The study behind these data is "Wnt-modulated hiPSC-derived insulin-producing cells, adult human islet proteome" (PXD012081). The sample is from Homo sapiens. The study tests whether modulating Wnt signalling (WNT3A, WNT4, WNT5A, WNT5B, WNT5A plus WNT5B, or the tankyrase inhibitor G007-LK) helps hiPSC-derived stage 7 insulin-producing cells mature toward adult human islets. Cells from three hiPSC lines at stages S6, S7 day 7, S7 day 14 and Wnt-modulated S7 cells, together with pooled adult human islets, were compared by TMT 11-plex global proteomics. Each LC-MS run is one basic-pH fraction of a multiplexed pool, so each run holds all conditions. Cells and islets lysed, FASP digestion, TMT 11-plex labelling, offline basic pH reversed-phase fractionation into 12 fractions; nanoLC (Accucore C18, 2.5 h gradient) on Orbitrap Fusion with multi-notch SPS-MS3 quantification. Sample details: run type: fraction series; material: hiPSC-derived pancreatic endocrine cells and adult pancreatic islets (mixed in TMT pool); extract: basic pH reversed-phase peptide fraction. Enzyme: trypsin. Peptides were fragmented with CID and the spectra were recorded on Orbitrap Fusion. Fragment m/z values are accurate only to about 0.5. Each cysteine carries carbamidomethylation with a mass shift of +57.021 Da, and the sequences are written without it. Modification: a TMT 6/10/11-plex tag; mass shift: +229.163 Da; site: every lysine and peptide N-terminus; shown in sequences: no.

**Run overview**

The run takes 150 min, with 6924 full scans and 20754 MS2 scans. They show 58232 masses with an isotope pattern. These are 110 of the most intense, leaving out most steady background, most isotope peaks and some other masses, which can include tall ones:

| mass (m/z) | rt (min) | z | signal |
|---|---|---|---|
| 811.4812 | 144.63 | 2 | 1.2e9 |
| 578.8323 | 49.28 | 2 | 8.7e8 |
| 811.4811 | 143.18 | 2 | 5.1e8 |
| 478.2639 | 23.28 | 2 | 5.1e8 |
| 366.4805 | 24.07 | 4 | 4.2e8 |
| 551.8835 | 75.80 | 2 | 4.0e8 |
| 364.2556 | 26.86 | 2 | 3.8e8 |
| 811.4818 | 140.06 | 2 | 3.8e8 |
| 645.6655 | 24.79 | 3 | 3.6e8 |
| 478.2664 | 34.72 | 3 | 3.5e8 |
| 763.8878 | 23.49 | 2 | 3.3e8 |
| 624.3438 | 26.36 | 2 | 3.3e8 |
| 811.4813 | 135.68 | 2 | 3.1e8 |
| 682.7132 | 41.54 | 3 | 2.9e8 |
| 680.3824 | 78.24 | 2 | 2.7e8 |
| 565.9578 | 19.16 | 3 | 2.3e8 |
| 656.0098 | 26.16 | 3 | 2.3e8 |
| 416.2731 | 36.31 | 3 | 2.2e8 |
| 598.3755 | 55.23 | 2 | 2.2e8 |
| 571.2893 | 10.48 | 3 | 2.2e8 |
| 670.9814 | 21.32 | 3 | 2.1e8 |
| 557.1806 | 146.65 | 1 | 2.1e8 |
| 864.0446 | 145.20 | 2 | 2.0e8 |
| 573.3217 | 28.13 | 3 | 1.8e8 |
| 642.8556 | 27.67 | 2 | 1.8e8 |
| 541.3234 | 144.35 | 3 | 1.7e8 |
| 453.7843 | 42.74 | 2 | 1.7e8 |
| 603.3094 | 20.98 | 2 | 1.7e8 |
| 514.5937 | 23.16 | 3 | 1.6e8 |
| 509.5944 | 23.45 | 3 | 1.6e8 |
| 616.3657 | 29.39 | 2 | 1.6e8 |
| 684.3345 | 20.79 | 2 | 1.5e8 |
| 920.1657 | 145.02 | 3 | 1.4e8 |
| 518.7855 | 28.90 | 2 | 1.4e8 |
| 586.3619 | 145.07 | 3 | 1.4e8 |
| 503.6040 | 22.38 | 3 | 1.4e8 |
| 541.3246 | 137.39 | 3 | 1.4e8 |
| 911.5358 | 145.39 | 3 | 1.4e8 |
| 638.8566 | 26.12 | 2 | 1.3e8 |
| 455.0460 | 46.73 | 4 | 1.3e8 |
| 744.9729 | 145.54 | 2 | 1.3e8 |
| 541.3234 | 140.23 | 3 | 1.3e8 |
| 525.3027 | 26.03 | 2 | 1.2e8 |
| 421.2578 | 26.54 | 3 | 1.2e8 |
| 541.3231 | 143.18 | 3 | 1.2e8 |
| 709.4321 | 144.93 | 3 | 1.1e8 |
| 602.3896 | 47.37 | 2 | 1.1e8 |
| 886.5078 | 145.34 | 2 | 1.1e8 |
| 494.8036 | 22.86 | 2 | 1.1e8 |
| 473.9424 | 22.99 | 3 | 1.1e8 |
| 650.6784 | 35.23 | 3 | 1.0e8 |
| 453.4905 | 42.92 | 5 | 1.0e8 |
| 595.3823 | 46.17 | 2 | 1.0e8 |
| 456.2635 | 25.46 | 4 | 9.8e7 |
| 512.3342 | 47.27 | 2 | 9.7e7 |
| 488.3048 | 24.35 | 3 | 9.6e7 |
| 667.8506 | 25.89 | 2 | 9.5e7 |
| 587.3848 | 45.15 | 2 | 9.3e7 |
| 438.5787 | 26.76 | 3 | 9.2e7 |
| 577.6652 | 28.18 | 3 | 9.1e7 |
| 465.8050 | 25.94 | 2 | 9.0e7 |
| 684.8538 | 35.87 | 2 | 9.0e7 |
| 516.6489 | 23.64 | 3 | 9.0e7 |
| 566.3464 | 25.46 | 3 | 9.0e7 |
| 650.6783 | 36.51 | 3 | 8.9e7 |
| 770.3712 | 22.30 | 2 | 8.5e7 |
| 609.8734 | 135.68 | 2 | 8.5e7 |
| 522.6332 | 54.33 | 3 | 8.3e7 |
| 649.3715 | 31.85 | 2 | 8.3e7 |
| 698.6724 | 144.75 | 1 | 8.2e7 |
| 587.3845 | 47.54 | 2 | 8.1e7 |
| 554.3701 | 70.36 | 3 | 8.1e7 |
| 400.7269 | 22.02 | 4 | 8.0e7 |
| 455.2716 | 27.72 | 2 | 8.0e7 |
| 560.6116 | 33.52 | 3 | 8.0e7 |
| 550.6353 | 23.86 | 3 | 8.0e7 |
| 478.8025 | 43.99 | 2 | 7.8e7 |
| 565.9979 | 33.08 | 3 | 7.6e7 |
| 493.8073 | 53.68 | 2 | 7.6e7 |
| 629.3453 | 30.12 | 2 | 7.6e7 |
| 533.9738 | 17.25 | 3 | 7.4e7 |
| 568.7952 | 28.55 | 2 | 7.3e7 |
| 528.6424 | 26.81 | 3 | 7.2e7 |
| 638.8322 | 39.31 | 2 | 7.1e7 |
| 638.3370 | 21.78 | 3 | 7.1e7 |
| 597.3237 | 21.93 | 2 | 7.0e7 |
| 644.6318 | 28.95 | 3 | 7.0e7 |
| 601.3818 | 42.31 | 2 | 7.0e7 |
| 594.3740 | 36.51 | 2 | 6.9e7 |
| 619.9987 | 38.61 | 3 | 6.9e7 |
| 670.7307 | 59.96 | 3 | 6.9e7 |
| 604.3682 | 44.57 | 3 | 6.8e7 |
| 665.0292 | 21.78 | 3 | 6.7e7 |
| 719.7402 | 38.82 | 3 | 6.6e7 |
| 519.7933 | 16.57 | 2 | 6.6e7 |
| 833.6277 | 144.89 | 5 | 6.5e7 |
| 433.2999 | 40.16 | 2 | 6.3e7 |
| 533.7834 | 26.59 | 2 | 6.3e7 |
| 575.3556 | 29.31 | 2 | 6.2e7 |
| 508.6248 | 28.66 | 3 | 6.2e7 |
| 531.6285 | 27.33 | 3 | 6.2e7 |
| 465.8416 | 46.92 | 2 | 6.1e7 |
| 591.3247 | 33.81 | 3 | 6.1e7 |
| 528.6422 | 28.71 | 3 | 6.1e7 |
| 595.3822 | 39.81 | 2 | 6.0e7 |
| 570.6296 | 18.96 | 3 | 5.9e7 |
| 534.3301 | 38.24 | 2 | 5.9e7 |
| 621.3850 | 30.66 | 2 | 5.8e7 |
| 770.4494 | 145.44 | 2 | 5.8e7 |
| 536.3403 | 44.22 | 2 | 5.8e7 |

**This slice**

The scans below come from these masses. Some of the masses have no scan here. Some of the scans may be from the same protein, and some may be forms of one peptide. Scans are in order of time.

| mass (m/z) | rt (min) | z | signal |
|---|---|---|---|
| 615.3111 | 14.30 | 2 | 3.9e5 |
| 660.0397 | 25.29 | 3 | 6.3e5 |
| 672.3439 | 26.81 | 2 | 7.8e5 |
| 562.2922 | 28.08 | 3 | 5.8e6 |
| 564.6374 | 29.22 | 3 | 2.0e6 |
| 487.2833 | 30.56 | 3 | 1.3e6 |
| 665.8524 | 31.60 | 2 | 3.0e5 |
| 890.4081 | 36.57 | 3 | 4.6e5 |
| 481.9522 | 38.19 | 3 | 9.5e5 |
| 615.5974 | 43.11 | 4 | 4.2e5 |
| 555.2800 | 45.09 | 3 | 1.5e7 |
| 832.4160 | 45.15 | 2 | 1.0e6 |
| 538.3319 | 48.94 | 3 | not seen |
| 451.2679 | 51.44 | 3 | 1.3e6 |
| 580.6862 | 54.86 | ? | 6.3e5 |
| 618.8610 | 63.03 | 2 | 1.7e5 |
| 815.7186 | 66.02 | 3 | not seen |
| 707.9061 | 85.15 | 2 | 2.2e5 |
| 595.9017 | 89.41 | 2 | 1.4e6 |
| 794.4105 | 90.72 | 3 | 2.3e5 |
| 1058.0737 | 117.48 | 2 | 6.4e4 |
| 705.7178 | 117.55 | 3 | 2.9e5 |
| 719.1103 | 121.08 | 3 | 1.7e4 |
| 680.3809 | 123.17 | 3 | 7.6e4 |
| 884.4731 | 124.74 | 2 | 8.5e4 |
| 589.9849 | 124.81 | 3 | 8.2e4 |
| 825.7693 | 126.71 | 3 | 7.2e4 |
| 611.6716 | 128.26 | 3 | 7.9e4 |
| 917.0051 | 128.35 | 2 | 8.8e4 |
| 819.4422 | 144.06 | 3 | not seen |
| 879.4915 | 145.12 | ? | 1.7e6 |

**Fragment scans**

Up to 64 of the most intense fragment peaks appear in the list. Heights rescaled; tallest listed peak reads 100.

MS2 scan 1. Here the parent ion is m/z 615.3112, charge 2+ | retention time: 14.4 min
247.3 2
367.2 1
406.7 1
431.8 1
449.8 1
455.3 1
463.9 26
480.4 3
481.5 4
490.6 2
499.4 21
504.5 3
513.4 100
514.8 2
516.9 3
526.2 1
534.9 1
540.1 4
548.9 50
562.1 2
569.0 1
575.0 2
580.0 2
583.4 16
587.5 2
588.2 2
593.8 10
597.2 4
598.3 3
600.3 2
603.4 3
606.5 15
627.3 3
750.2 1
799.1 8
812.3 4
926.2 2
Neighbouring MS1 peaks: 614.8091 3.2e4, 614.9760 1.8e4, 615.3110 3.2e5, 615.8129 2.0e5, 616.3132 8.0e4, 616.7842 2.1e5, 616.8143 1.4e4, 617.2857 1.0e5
Proposed peptide: HIM(ox)GQNVAD
Certainty: very strong
Source protein: Large ribosomal subunit protein uL18 (RPL5, P46777)
Peak labels: b7++ 513.4 | b8++ 548.9 | b6++ 463.9 | precursor-H2O++ 606.5 | b5 812.3 | b3 627.3 | b2 480.4 | y6 603.4 | b6 926.2

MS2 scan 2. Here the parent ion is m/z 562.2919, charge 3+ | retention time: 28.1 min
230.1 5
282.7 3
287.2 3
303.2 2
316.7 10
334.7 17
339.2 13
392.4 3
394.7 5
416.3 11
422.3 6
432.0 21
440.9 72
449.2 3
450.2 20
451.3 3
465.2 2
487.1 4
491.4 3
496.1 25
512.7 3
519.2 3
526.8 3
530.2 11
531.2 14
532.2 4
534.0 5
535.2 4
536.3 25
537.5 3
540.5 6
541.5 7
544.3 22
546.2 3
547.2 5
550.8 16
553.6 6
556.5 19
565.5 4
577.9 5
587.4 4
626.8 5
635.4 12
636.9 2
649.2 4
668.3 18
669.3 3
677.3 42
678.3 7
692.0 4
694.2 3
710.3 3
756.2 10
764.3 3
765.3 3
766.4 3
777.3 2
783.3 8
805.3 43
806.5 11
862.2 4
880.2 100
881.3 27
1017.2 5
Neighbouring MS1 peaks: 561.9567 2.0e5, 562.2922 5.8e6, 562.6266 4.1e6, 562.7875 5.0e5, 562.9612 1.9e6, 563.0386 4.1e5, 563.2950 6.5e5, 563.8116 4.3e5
Proposed peptide: GYNLQPDHDIQR
Certainty: very strong
Source protein: Ral guanine nucleotide dissociation stimulator-like 2 (RGL2, O15211)
Peak labels: y7 880.2 | y7++ 440.9 | b5 805.3 | b4 677.3 | y7 iso1 881.3 | a3 536.3 | b2 450.2 | precursor-H2O+++ 556.5 | y5 668.3 | y5++ 334.7 | y4 531.2 | b4++ 339.2 | b9++ 635.4 | b5 iso1 806.5 | y3 416.3 | b11++ 756.2 | y6 783.3 | b4 iso1 678.3 | a2 422.3 | b8++ 577.9 | b3-NH3 547.2 | b10++ 692.0 | y4 iso1 532.2 | b1 287.2 | b3-H2O 546.2 | y6-H2O 765.3 | y5 iso1 669.3 | b2 iso1 451.3 | y2 303.2

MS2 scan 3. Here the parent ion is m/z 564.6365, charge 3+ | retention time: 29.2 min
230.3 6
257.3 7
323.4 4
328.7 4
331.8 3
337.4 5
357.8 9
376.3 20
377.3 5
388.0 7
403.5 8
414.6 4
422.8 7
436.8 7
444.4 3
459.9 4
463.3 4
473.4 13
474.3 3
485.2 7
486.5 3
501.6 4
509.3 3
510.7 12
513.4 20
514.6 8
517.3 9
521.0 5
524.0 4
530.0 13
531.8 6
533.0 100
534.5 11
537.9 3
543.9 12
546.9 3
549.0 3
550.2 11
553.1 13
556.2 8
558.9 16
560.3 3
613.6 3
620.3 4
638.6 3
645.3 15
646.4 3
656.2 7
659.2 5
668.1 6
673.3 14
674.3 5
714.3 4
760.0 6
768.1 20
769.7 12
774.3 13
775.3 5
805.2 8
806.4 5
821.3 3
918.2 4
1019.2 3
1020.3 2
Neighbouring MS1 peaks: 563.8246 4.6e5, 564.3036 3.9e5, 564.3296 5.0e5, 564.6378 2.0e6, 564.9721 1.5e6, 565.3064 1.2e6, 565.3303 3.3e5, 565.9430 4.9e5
Proposed peptide: STVQCLTCHK
Certainty: very strong
Source protein: Ubiquitin carboxyl-terminal hydrolase 8 (USP8, P40818)
Peak labels: y2 513.4 | y1 376.3 | precursor-H2O+++ 558.9 | b4 645.3 | y3 673.3 | y4 774.3 | b7++ 510.7 | b3 517.3 | b5++ 403.5 | b5 805.2 | y3 iso1 674.3 | y1 iso1 377.3 | y4 iso1 775.3 | b4 iso1 646.4

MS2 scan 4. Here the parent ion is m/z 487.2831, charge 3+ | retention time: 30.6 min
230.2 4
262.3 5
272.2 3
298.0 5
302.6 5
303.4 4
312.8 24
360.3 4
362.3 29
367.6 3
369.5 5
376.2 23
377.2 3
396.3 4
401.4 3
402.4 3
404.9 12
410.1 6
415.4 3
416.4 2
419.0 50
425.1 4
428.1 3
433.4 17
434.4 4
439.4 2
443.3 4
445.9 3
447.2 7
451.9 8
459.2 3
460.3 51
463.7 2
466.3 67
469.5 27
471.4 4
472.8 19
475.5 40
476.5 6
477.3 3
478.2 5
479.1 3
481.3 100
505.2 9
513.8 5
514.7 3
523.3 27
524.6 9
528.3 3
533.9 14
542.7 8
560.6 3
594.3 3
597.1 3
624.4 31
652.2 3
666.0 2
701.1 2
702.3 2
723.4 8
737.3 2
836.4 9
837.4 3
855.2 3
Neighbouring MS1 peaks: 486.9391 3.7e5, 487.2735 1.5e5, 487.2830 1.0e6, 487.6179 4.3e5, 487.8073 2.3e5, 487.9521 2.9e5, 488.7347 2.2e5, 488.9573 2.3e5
Proposed peptide: HINELTM(ox)K
Certainty: very strong
Source protein: TBC1 domain family member 17 (TBC1D17, Q9HA65)
Peak labels: precursor-H2O+++ 481.3 | b6-H2O++ 460.3 | b5++ 419.0 | y3 624.4 | b4++ 362.3 | y2 523.3 | b6++ 469.5 | y3++ 312.8 | y1 376.2 | b7-H2O++ 533.9 | b5 836.4 | y2-H2O 505.2 | b4 723.4 | y1 iso1 377.2 | b3 594.3 | b5 iso1 837.4

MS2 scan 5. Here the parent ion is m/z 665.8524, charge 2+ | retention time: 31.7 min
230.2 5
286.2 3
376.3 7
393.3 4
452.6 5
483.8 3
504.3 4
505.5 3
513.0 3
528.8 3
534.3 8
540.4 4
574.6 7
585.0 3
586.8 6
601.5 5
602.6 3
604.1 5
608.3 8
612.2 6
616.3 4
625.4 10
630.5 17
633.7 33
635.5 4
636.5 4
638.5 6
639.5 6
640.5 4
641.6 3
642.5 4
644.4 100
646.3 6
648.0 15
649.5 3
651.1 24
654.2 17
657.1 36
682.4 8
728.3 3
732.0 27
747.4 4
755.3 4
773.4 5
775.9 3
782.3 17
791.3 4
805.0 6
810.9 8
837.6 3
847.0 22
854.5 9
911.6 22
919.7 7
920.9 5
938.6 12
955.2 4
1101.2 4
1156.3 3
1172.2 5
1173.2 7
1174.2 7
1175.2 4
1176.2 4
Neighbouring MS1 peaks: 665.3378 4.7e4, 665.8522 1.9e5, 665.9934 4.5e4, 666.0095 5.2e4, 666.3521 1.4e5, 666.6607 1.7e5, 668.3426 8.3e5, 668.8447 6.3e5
Proposed peptide: YFQSVTSNR
Certainty: very strong
Source protein: Syntaxin-5 (STX5, Q13190)
Peak labels: precursor-H2O++ 657.1 | y8 938.6 | b5 854.5 | y3 376.3 | y6-NH3 646.3 | b2 540.4 | b1 393.3 | b5-NH3 837.6

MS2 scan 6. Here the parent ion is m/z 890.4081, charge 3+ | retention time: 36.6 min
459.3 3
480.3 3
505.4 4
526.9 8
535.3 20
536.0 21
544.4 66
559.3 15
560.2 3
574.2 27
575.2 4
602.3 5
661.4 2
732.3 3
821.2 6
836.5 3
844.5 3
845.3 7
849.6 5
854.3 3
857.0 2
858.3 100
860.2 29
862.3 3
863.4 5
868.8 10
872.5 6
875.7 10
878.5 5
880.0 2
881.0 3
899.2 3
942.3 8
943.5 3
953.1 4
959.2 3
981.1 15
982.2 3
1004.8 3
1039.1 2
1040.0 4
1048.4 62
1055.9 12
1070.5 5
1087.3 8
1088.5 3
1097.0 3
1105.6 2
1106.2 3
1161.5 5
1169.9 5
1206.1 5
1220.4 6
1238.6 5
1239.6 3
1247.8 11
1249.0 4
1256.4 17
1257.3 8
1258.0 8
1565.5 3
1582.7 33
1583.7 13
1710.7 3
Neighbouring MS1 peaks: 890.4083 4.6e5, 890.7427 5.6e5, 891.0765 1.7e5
Proposed peptide: TQDSCCPQCTDQPFRPSLSR
Certainty: very strong
Source protein: Cysteine-rich motor neuron 1 protein (CRIM1, Q9NZV1)
Peak labels: y9++ 544.4 | y17++ 1048.4 | b11 1582.7 | b3 574.2 | y5 559.3 | b6 981.1 | b11 iso1 1583.7 | b15++ 1055.9 | b19++ 1247.8 | y9 1087.3 | b5 821.2 | y19++ 1169.9 | y9-NH3 1070.5 | b3 iso1 575.2 | b2 459.3 | y7 862.3 | y8++ 480.3 | y12++ 732.3 | b12 1710.7 | y16++ 1004.8 | y5 iso1 560.2 | y9 iso1 1088.5 | b6 iso1 982.2 | b4 661.4

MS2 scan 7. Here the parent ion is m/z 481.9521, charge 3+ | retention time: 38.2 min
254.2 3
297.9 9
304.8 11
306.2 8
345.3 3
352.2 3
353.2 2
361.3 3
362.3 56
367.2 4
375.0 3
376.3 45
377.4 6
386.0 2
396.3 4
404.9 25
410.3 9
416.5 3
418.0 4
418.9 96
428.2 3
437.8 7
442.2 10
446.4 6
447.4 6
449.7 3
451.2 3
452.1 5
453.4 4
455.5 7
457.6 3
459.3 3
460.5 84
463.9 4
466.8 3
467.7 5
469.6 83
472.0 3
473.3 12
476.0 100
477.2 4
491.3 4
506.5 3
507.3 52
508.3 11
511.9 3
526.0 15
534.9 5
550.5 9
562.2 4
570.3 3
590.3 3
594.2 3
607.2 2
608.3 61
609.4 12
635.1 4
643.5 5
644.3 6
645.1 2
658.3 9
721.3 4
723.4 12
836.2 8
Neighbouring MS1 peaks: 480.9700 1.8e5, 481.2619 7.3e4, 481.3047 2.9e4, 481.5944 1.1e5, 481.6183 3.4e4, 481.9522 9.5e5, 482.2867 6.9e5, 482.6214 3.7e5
Against scan 4, this peptide measures about 15.99 Da lighter. Recurring here: scan 4's b4, b4++, b5++, b6++ and y1. Moved by the same mass, divided by the ion's charge: scan 4's y2 to 507.3, y3 to 608.3, y3++ to 304.8.
Proposed peptide: HINELTMK
Certainty: very strong
Source protein: TBC1 domain family member 17 (TBC1D17, Q9HA65)
Peak labels: precursor-H2O+++ 476.0 | b5++ 418.9 | b6-H2O++ 460.5 | b6++ 469.6 | y3 608.3 | b4++ 362.3 | y2 507.3 | y1 376.3 | b7-H2O++ 526.0 | b4 723.4 | y3 iso1 609.4 | y2 iso1 508.3 | y3++ 304.8 | b3++ 297.9 | y1 iso1 377.4 | b1 367.2 | y4++ 361.3

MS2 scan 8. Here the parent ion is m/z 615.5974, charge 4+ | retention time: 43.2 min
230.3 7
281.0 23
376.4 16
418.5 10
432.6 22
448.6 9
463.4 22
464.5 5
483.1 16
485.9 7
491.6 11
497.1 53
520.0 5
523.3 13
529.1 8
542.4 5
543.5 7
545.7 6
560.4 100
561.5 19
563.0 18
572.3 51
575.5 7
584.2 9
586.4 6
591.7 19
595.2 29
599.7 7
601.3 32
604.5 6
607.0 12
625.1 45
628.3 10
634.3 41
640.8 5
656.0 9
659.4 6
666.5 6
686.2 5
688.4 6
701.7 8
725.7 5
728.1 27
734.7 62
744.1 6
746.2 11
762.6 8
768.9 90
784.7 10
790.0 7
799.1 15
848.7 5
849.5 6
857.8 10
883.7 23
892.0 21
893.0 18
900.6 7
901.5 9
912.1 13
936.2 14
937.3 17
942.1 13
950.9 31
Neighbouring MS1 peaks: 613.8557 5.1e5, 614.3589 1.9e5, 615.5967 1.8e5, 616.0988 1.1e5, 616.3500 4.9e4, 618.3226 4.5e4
Proposed peptide: RPGPPEEPPRELESVPSK
Certainty: very strong
Source protein: Microtubule cross-linking factor 3 (MTCL3, Q5TF21)
Peak labels: y3 560.4 | y11++ 734.7 | b7++ 497.1 | b13+++ 572.3 | b15+++ 634.3 | b14+++ 601.3 | b15++ 950.9 | y3++ 281.0 | y2 463.4 | b6++ 432.6 | y3 iso1 561.5 | y1 376.4 | y12++ 799.1 | b3-NH3 or b12-H2O+++ 523.3 | y14++ 912.1 | b11+++ 491.6 | b13++ 857.8 | b10+++ 448.6 | y3-NH3 543.5 | y4 659.4 | y3-H2O 542.4 | y2 iso1 464.5

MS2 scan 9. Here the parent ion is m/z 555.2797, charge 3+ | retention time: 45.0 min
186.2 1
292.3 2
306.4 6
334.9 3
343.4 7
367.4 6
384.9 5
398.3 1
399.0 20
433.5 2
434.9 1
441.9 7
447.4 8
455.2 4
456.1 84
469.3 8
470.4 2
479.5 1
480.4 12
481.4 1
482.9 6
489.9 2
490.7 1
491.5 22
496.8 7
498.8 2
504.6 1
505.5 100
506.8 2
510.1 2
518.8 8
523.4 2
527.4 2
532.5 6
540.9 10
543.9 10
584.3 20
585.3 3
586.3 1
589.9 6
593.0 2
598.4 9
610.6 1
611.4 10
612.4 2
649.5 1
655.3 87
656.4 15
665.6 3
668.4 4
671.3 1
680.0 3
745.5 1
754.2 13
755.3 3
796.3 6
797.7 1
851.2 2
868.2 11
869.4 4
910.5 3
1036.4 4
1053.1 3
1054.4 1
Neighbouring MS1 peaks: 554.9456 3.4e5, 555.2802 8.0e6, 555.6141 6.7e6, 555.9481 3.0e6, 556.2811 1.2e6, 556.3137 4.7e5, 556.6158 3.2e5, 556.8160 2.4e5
Proposed peptide: HIMGQNVADYMR
Certainty: very strong
Source protein: Large ribosomal subunit protein uL18 (RPL5, P46777)
Peak labels: b7++ 505.5 | y5 655.3 | b6++ 456.1 | b5++ 399.0 | y4 584.3 | y5 iso1 656.4 | y6 754.2 | b2 480.4 | y7 868.2 | b8++ 540.9 | b3 611.4 | b9++ 598.4 | y3 469.3 | b1 367.4 | b5 796.3 | b4 668.4 | y4 iso1 585.3 | y6 iso1 755.3 | b6 910.5 | b4++ 334.9 | b10++ 680.0 | y10++ 593.0 | y9++ 527.4 | y8-H2O++ 489.9 | b3 iso1 612.4 | y3 iso1 470.4 | b2 iso1 481.4

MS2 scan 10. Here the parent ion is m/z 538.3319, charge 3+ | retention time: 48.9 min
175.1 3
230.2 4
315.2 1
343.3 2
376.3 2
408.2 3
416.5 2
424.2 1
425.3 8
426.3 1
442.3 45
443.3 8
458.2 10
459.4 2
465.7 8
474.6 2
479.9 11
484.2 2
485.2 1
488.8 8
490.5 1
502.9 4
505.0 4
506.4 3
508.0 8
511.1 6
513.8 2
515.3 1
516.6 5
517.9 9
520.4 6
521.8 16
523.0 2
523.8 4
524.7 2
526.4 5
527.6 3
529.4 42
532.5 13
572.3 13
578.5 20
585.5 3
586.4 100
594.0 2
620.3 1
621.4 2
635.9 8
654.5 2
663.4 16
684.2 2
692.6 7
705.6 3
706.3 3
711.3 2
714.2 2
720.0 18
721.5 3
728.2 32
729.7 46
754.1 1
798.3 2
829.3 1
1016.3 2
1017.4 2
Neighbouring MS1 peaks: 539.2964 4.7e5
Proposed peptide: IDKNLEPGLR
Certainty: very strong
Source protein: 28S rRNA (uridine-N(3))-methyltransferase (SPOUT1, Q5T280)
Peak labels: b6++ 586.4 | y4 442.3 | y8++ 578.5 | b9++ 720.0 | b8++ 663.4 | b5++ 521.8 | precursor-H2O+++ 532.5 | b2 458.2 | y4-NH3 425.3 | y4 iso1 443.3 | y9++ 635.9 | b3++ 408.2 | y1 175.1 | b2 iso1 459.4 | y6 684.2 | y4-NH3 iso1 426.3

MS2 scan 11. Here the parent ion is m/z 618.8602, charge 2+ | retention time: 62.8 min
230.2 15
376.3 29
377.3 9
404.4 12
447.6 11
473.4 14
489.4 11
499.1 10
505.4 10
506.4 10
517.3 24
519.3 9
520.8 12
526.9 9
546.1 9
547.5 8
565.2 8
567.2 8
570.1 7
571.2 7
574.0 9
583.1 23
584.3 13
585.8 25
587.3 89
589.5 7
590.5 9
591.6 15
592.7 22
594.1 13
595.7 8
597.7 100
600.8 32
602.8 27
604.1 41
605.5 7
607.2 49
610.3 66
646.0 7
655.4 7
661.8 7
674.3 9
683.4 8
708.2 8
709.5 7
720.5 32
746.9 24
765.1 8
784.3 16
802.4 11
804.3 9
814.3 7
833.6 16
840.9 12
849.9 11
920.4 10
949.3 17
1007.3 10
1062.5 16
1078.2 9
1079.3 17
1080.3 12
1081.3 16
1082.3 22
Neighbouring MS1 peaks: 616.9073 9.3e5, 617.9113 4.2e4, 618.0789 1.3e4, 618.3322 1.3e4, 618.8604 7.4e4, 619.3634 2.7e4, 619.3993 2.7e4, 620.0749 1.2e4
Proposed peptide: SSLPSTFIR
Certainty: very strong
Source protein: Sal-like protein 4 (SALL4, Q9UJQ4)
Peak labels: precursor-H2O++ 610.3 | y6 720.5 | a2 376.3 | b3 517.3 | b8 1062.5 | y7 833.6 | b2 404.4 | b6 802.4 | a3 489.4 | y8 920.4 | y4-NH3 519.3 | b5-H2O 683.4 | y5-H2O 605.5

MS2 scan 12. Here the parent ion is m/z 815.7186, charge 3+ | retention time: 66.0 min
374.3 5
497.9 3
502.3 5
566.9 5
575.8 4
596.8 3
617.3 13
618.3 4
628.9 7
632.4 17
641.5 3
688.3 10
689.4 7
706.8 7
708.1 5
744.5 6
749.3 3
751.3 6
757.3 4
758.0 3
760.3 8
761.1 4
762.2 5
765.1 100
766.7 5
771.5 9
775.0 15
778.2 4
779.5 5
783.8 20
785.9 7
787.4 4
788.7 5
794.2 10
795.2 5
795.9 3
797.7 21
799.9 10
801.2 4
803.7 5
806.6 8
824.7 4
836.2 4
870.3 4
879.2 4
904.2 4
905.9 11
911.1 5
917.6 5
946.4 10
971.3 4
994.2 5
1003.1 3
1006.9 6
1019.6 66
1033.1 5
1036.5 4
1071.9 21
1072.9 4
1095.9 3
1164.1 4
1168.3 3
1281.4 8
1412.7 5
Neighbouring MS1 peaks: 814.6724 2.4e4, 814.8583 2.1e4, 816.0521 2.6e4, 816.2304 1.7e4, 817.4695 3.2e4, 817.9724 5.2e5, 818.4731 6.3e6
Proposed peptide: LYSSADQSSLMEESADQAQR
Certainty: strong
Source protein: Dynamin-2 (DNM2, P50570)
Peak labels: b18++ 1071.9 | b10-H2O++ 632.4 | y7 775.0 | y5 617.3 | b15-H2O++ 905.9 | y6 688.3 | b12++ 771.5 | b10 1281.4 | b11++ 706.8 | b5 751.3 | b11 1412.7 | y3 374.3 | y4 502.3 | b14++ 879.2 | b17++ 1036.5 | y8 904.2 | y5 iso1 618.3 | y7-H2O 757.3

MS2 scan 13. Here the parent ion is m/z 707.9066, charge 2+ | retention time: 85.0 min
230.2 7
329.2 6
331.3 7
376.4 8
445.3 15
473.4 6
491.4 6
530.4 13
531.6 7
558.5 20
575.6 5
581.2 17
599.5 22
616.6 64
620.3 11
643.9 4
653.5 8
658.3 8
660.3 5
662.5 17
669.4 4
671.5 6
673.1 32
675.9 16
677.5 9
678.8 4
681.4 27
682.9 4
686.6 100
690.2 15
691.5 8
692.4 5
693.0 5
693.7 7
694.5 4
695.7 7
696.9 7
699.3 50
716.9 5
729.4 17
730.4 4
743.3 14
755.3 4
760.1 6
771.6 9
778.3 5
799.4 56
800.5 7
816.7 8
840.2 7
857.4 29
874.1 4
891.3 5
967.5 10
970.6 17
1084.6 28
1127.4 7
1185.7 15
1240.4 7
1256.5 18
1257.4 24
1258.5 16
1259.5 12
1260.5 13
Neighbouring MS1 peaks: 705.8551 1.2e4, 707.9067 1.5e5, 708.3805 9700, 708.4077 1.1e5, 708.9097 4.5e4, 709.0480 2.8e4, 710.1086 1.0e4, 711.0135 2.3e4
Proposed peptide: TNIQLPACLR
Certainty: very strong
Source protein: Conserved oligomeric Golgi complex subunit 8 (COG8, Q96MW5)
Peak labels: b4 686.6 | y5 616.6 | b5 799.4 | precursor-H2O++ 699.3 | y7 857.4 | y9 1084.6 | b3 558.5 | y6 729.4 | y8 970.6 | b2 445.3 | a3 530.4 | b7 967.5 | a5 771.6 | a4 658.3 | b1 331.3 | b5 iso1 800.5 | b4-NH3 669.4 | y6 iso1 730.4

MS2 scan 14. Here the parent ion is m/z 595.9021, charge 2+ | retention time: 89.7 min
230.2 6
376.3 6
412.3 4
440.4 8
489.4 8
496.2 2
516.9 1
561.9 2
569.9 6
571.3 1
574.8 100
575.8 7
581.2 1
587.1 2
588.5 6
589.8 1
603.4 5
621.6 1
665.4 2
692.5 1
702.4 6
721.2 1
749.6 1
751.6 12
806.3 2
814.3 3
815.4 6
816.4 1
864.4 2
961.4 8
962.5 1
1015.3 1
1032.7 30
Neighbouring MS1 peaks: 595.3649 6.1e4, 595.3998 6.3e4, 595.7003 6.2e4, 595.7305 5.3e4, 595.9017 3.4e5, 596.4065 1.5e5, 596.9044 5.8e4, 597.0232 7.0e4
Proposed peptide: unassigned

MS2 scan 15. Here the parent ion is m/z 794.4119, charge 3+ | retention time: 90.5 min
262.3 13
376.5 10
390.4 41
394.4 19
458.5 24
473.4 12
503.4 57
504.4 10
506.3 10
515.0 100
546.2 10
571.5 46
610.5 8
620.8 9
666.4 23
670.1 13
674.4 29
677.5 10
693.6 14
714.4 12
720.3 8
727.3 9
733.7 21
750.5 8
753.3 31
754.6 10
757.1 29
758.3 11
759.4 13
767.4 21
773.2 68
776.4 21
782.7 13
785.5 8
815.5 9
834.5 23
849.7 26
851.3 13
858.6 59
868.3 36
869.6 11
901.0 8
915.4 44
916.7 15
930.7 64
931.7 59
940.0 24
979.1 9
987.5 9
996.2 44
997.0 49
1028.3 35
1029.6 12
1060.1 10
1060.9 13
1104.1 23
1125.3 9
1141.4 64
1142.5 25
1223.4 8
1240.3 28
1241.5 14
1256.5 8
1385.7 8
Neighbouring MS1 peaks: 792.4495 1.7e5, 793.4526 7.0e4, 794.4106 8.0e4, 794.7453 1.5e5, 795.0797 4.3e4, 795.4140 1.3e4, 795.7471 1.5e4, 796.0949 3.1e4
Proposed peptide: TSQQLQLIDEQDSYIQSR
Certainty: very strong
Source protein: Syntaxin-5 (STX5, Q13190)
Peak labels: b7++ 515.0 | b8 1141.4 | b13++ 858.6 | y4 503.4 | b15++ 997.0 | b8++ 571.5 | b6 915.4 | y3 or a2 390.4 | y7 868.3 | b7 1028.3 | y6 753.3 | b4 674.4 | y10 1240.3 | b8 iso1 1142.5 | b14++ 940.0 | y5 666.4 | b17++ 1104.1 | y12++ 733.7 | b10++ 693.6 | y10 iso1 1241.5 | a5 759.4 | b16++ 1060.9 | y2 262.3 | y7-NH3 851.3 | b3 546.2 | y4 iso1 504.4 | y11++ 677.5 | y9 1125.3 | y10++ 620.8 | b15-H2O++ 987.5 | b10 1385.7 | b9 1256.5

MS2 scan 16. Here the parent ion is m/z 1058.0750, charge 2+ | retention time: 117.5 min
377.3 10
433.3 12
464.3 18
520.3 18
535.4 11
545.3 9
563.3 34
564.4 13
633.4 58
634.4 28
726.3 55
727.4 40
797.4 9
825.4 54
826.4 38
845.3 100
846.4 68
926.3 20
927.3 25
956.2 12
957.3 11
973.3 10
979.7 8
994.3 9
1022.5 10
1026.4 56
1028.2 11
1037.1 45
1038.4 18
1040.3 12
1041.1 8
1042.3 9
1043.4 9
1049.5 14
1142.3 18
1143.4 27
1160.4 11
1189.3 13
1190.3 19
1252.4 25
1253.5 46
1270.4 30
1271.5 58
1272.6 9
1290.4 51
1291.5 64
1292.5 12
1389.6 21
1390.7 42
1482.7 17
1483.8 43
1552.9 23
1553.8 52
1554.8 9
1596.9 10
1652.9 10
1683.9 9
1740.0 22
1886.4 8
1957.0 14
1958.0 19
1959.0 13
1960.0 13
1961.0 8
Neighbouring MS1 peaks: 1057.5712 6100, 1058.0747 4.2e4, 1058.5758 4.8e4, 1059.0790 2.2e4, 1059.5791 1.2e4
Proposed peptide: FSVYVTESQPDLSGK
Certainty: very strong
Source protein: Translation initiation factor eIF2B subunit alpha (EIF2B1, Q14232)
Peak labels: y6 845.3 | y6 iso1 846.4 | y4 633.4 | b4 726.3 | b5 825.4 | y10 1290.4 | b9-NH3 1253.5 | b3 563.3 | b9 1270.4 | y4 iso1 634.4 | y12 1552.9 | b14 1740.0 | y11 1389.6 | b6 926.3 | b2 464.3 | b8 1142.3 | y3 520.3 | b11 1482.7 | y9 1189.3 | b3 iso1 564.4 | y2 433.3 | a3 535.4 | b1 377.3 | y7 973.3 | b3-H2O 545.3 | a5 797.4

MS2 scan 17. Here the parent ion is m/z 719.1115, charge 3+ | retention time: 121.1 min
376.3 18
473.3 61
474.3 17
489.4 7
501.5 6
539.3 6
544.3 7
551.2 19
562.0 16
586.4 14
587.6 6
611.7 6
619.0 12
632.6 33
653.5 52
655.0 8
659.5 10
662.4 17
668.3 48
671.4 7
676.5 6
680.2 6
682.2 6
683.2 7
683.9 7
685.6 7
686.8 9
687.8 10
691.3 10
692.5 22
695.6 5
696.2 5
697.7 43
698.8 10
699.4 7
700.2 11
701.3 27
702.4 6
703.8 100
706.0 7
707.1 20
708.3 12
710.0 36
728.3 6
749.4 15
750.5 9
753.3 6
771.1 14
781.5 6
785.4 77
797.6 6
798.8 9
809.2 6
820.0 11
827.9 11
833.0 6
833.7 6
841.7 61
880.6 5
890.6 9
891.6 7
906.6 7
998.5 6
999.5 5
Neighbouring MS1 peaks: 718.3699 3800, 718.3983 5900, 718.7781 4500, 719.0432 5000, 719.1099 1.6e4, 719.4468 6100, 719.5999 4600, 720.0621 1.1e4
Proposed peptide: KAIETVYAAYLPK with an M+1 precursor
Certainty: very strong
Source protein: DNA mismatch repair protein Mlh1 (MLH1, P40692)
Peak labels: b9++ 703.8 | b10++ 785.4 | b11++ 841.7 | y2 473.3 | b8++ 668.3 | b7++ 632.6 | y10++ 692.5 | b6++ 551.2 | y1 376.3 | y2 iso1 474.3 | y4 749.4 | y3 586.4 | y9-H2O++ 619.0 | y4 iso1 750.5

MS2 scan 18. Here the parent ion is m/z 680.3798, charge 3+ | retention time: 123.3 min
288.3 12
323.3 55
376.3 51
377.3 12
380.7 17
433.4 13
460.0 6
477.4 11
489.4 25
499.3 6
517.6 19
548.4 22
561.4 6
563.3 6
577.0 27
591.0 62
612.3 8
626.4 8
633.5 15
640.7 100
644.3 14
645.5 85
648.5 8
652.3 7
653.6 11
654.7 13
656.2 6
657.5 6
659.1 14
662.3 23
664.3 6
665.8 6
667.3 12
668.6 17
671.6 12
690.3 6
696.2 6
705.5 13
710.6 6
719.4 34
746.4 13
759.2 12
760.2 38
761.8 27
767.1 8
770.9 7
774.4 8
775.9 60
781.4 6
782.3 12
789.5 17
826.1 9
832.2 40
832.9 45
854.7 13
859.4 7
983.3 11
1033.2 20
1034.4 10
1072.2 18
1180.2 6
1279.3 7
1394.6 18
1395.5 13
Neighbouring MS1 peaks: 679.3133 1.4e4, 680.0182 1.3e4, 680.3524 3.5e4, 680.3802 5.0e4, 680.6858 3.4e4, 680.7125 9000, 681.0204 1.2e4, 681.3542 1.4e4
Proposed peptide: MLTQGVFDN(deam)LSNLK
Certainty: moderate
Could also be: MLTQGVFDNLSN(deam)LK (very weak)
Same sequence; the site is what is uncertain.
Source protein: Leucine-rich repeat transmembrane protein FLRT2 (FLRT2, O43155)
Peak labels (top candidate): y9++ 640.7 | y8++ 591.0 | b12++ 775.9 | y1 376.3 | b13++ 832.9 | b5 760.2 | y2 489.4 | y7++ 517.6 | y10++ 668.6 | y1 iso1 377.3 | b3++ 288.3 | b12-H2O++ 767.1 | y12-H2O++ 774.4 | b6 859.4 | y6++ 460.0 | y4 690.3 | b8++ 561.4

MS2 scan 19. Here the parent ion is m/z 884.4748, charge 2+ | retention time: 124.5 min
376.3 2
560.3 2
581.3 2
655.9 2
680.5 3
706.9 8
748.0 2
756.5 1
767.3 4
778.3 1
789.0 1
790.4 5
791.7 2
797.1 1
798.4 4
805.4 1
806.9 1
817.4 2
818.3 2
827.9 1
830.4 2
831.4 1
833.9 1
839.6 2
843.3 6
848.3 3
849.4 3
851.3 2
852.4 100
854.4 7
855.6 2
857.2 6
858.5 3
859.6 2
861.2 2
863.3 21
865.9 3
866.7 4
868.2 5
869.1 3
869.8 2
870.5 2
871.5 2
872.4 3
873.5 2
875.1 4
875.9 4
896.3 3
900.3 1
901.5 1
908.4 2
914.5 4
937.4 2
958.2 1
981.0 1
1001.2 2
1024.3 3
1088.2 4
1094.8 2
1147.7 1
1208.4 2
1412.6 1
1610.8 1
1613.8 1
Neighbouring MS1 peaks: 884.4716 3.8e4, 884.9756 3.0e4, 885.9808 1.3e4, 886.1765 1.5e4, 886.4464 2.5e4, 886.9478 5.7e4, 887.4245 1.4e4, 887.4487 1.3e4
Proposed peptide: TYSVSFPM(ox)FSK
Certainty: strong
Source protein: Glutathione peroxidase 7 (GPX7, Q96SL4)
Peak labels: y5 854.4 | b6 914.5 | b5 767.3 | b4 680.5 | b6-H2O 896.3 | y1 376.3

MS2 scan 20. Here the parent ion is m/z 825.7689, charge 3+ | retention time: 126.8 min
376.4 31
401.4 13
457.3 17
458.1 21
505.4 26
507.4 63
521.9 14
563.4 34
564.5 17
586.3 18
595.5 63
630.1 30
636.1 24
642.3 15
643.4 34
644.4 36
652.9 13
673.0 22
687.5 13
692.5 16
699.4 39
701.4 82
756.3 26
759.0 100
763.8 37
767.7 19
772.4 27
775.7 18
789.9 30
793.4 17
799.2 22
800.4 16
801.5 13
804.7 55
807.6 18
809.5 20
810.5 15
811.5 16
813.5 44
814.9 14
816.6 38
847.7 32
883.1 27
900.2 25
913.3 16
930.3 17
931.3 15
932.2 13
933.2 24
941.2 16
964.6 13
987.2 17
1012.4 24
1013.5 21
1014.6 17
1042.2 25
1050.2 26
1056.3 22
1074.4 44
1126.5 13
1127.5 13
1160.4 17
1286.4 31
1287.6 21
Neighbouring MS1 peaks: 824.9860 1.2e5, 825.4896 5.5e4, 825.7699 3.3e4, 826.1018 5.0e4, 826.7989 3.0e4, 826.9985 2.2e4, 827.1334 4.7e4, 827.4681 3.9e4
Proposed peptide: VWQLGSSSPN(deam)FTLEGHEK
Certainty: very strong
Source protein: Coatomer subunit beta' (COPB2, P35606)
Peak labels: b12-H2O++ 759.0 | y10++ 701.4 | y8++ 595.5 | b5 813.5 | y17++ or b8 1074.4 | y4 699.4 | b3 643.4 | b10 1286.4 | y1 376.4 | b4 756.3 | y2 505.4 | b10 iso1 1287.6 | b12++ 767.7 | b9++ 586.3 | y3 642.3 | y7++ 521.9 | y9++ 652.9

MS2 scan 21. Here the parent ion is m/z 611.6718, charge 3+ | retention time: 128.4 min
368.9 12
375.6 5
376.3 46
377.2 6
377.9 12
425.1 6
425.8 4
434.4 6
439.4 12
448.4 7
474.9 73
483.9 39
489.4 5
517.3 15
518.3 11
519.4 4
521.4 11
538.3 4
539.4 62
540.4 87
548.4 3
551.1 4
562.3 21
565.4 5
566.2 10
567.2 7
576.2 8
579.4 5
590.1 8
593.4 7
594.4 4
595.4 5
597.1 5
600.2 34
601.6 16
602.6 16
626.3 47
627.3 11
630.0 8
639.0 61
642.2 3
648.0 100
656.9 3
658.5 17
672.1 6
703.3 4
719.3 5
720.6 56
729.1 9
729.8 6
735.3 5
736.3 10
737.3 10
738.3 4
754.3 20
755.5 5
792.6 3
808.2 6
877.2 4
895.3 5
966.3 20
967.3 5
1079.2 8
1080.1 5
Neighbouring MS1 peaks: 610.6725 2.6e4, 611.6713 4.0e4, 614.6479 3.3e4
Proposed peptide: CSLFASALQSYK
Certainty: very strong
Source protein: Protein mono-ADP-ribosyltransferase PARP16 (PARP16, Q8N5Y8)
Peak labels: b10++ 648.0 | b8++ 540.4 | b7-H2O++ 474.9 | y2 539.4 | b10-H2O++ 639.0 | b11-H2O++ 720.6 | y3 626.3 | y1 376.3 | b7++ 483.9 | a3 562.3 | b7 966.3 | y4 754.3 | b6-H2O++ 439.4 | y4++ 377.9 | y3 iso1 627.3 | y2-H2O 521.4 | b4 737.3 | y4-H2O 736.3 | b3 590.1 | b6++ 448.4 | y1 iso1 377.2 | b7 iso1 967.3 | y4 iso1 755.5 | b4-H2O 719.3 | b6 895.3 | b4 iso1 738.3

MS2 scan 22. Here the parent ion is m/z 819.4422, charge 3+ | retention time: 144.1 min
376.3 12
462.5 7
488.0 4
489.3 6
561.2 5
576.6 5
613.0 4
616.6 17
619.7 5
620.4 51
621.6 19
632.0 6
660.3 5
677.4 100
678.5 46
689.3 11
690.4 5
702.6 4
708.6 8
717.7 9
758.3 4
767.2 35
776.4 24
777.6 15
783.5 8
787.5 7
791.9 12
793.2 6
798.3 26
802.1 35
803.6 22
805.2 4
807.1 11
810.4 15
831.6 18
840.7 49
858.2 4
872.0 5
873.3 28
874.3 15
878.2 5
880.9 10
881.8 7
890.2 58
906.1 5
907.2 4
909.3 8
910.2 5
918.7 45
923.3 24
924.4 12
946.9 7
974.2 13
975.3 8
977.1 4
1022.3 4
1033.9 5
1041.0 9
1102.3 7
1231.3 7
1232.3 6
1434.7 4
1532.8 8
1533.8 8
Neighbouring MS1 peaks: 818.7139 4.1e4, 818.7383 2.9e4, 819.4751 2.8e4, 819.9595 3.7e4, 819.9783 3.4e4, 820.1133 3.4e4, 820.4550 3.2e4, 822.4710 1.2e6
Proposed peptide: STASLLATQESDVM(ox)VGPFK with an M+1 precursor
Certainty: moderate
Could also be: STASLLATQ(deam)ESDVM(ox)VGPFK (very weak)
The 1 Da shift has two readings: isotope or deamidation.
Source protein: PALM2-AKAP2 fusion protein (PALM2AKAP2, Q9Y2D5)
Peak labels (top candidate): y4 or y10++ 677.4 | b15++ 890.2 | y3 620.4 | b14++ 840.7 | b16++ 918.7 | b13++ 767.2 | b6 802.1 | b7 873.3 | y5 776.4 | y6 923.3 | y3 iso1 621.6 | b14-H2O++ 831.6 | b10++ 616.6 | b7 iso1 874.3 | b8 974.2 | y12++ 791.9 | y6 iso1 924.4 | y1 376.3 | b5 689.3 | b15-H2O++ 880.9 | b12++ 717.7 | b18++ 1041.0 | b12-H2O++ 708.6 | b13 1532.8 | b16-H2O++ 909.3 | b13 iso1 1533.8 | b8 iso1 975.3 | b3 489.3 | b5 iso1 690.4 | y9++ 613.0

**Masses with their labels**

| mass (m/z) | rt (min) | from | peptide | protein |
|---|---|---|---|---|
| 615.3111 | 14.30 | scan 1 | HIM(ox)GQNVAD | RPL5 |
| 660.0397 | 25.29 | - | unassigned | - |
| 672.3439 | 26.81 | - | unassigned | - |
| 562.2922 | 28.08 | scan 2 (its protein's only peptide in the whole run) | GYNLQPDHDIQR | RGL2 (rests on one peptide) |
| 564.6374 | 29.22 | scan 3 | STVQCLTCHK | USP8 |
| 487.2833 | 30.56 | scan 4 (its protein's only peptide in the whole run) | HINELTM(ox)K | TBC1D17 (rests on one peptide) |
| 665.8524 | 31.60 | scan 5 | YFQSVTSNR | STX5 |
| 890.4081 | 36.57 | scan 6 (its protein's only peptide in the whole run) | TQDSCCPQCTDQPFRPSLSR | CRIM1 (rests on one peptide) |
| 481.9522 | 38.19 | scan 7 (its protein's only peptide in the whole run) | HINELTMK | TBC1D17 (rests on one peptide) |
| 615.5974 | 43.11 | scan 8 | RPGPPEEPPRELESVPSK | MTCL3 |
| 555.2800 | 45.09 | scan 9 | HIMGQNVADYMR | RPL5 |
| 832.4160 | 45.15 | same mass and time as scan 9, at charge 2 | HIMGQNVADYMR | RPL5 |
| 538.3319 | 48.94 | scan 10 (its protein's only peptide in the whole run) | IDKNLEPGLR | SPOUT1 (rests on one peptide) |
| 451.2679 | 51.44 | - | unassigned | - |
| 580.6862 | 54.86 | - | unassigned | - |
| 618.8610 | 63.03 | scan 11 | SSLPSTFIR | SALL4 |
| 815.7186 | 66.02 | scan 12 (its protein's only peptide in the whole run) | LYSSADQSSLMEESADQAQR | DNM2 (rests on one peptide) |
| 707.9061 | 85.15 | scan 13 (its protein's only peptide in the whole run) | TNIQLPACLR | COG8 (rests on one peptide) |
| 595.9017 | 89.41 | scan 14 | unassigned | - |
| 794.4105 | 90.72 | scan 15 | TSQQLQLIDEQDSYIQSR | STX5 |
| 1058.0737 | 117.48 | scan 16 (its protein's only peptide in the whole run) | FSVYVTESQPDLSGK | EIF2B1 (rests on one peptide) |
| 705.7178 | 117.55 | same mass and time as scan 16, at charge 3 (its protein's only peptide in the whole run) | FSVYVTESQPDLSGK | EIF2B1 (rests on one peptide) |
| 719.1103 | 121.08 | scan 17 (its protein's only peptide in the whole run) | KAIETVYAAYLPK with an M+1 precursor | MLH1 (rests on one peptide) |
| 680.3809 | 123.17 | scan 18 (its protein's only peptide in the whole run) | MLTQGVFDN(deam)LSNLK (site uncertain) | FLRT2 (rests on one peptide) |
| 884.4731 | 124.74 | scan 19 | TYSVSFPM(ox)FSK | GPX7 |
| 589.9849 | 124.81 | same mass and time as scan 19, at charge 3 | TYSVSFPM(ox)FSK | GPX7 |
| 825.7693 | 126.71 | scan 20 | VWQLGSSSPN(deam)FTLEGHEK | COPB2 |
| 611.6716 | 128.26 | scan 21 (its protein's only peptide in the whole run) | CSLFASALQSYK | PARP16 (rests on one peptide) |
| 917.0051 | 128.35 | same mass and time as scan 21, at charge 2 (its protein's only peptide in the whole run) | CSLFASALQSYK | PARP16 (rests on one peptide) |
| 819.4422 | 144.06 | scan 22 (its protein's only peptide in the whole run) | STASLLATQESDVM(ox)VGPFK with an M+1 precursor (uncertain) | PALM2AKAP2 (rests on one peptide) |
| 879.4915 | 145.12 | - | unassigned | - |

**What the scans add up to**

- Scans 1 and 9: 2 peptides of Large ribosomal subunit protein uL18 (RPL5, P46777). These scans cover residues 198-209 of its 297 residues.
- Scans 5 and 15: 2 peptides of Syntaxin-5 (STX5, Q13190). These scans cover residues 252-269 and 325-333 of its 355 residues.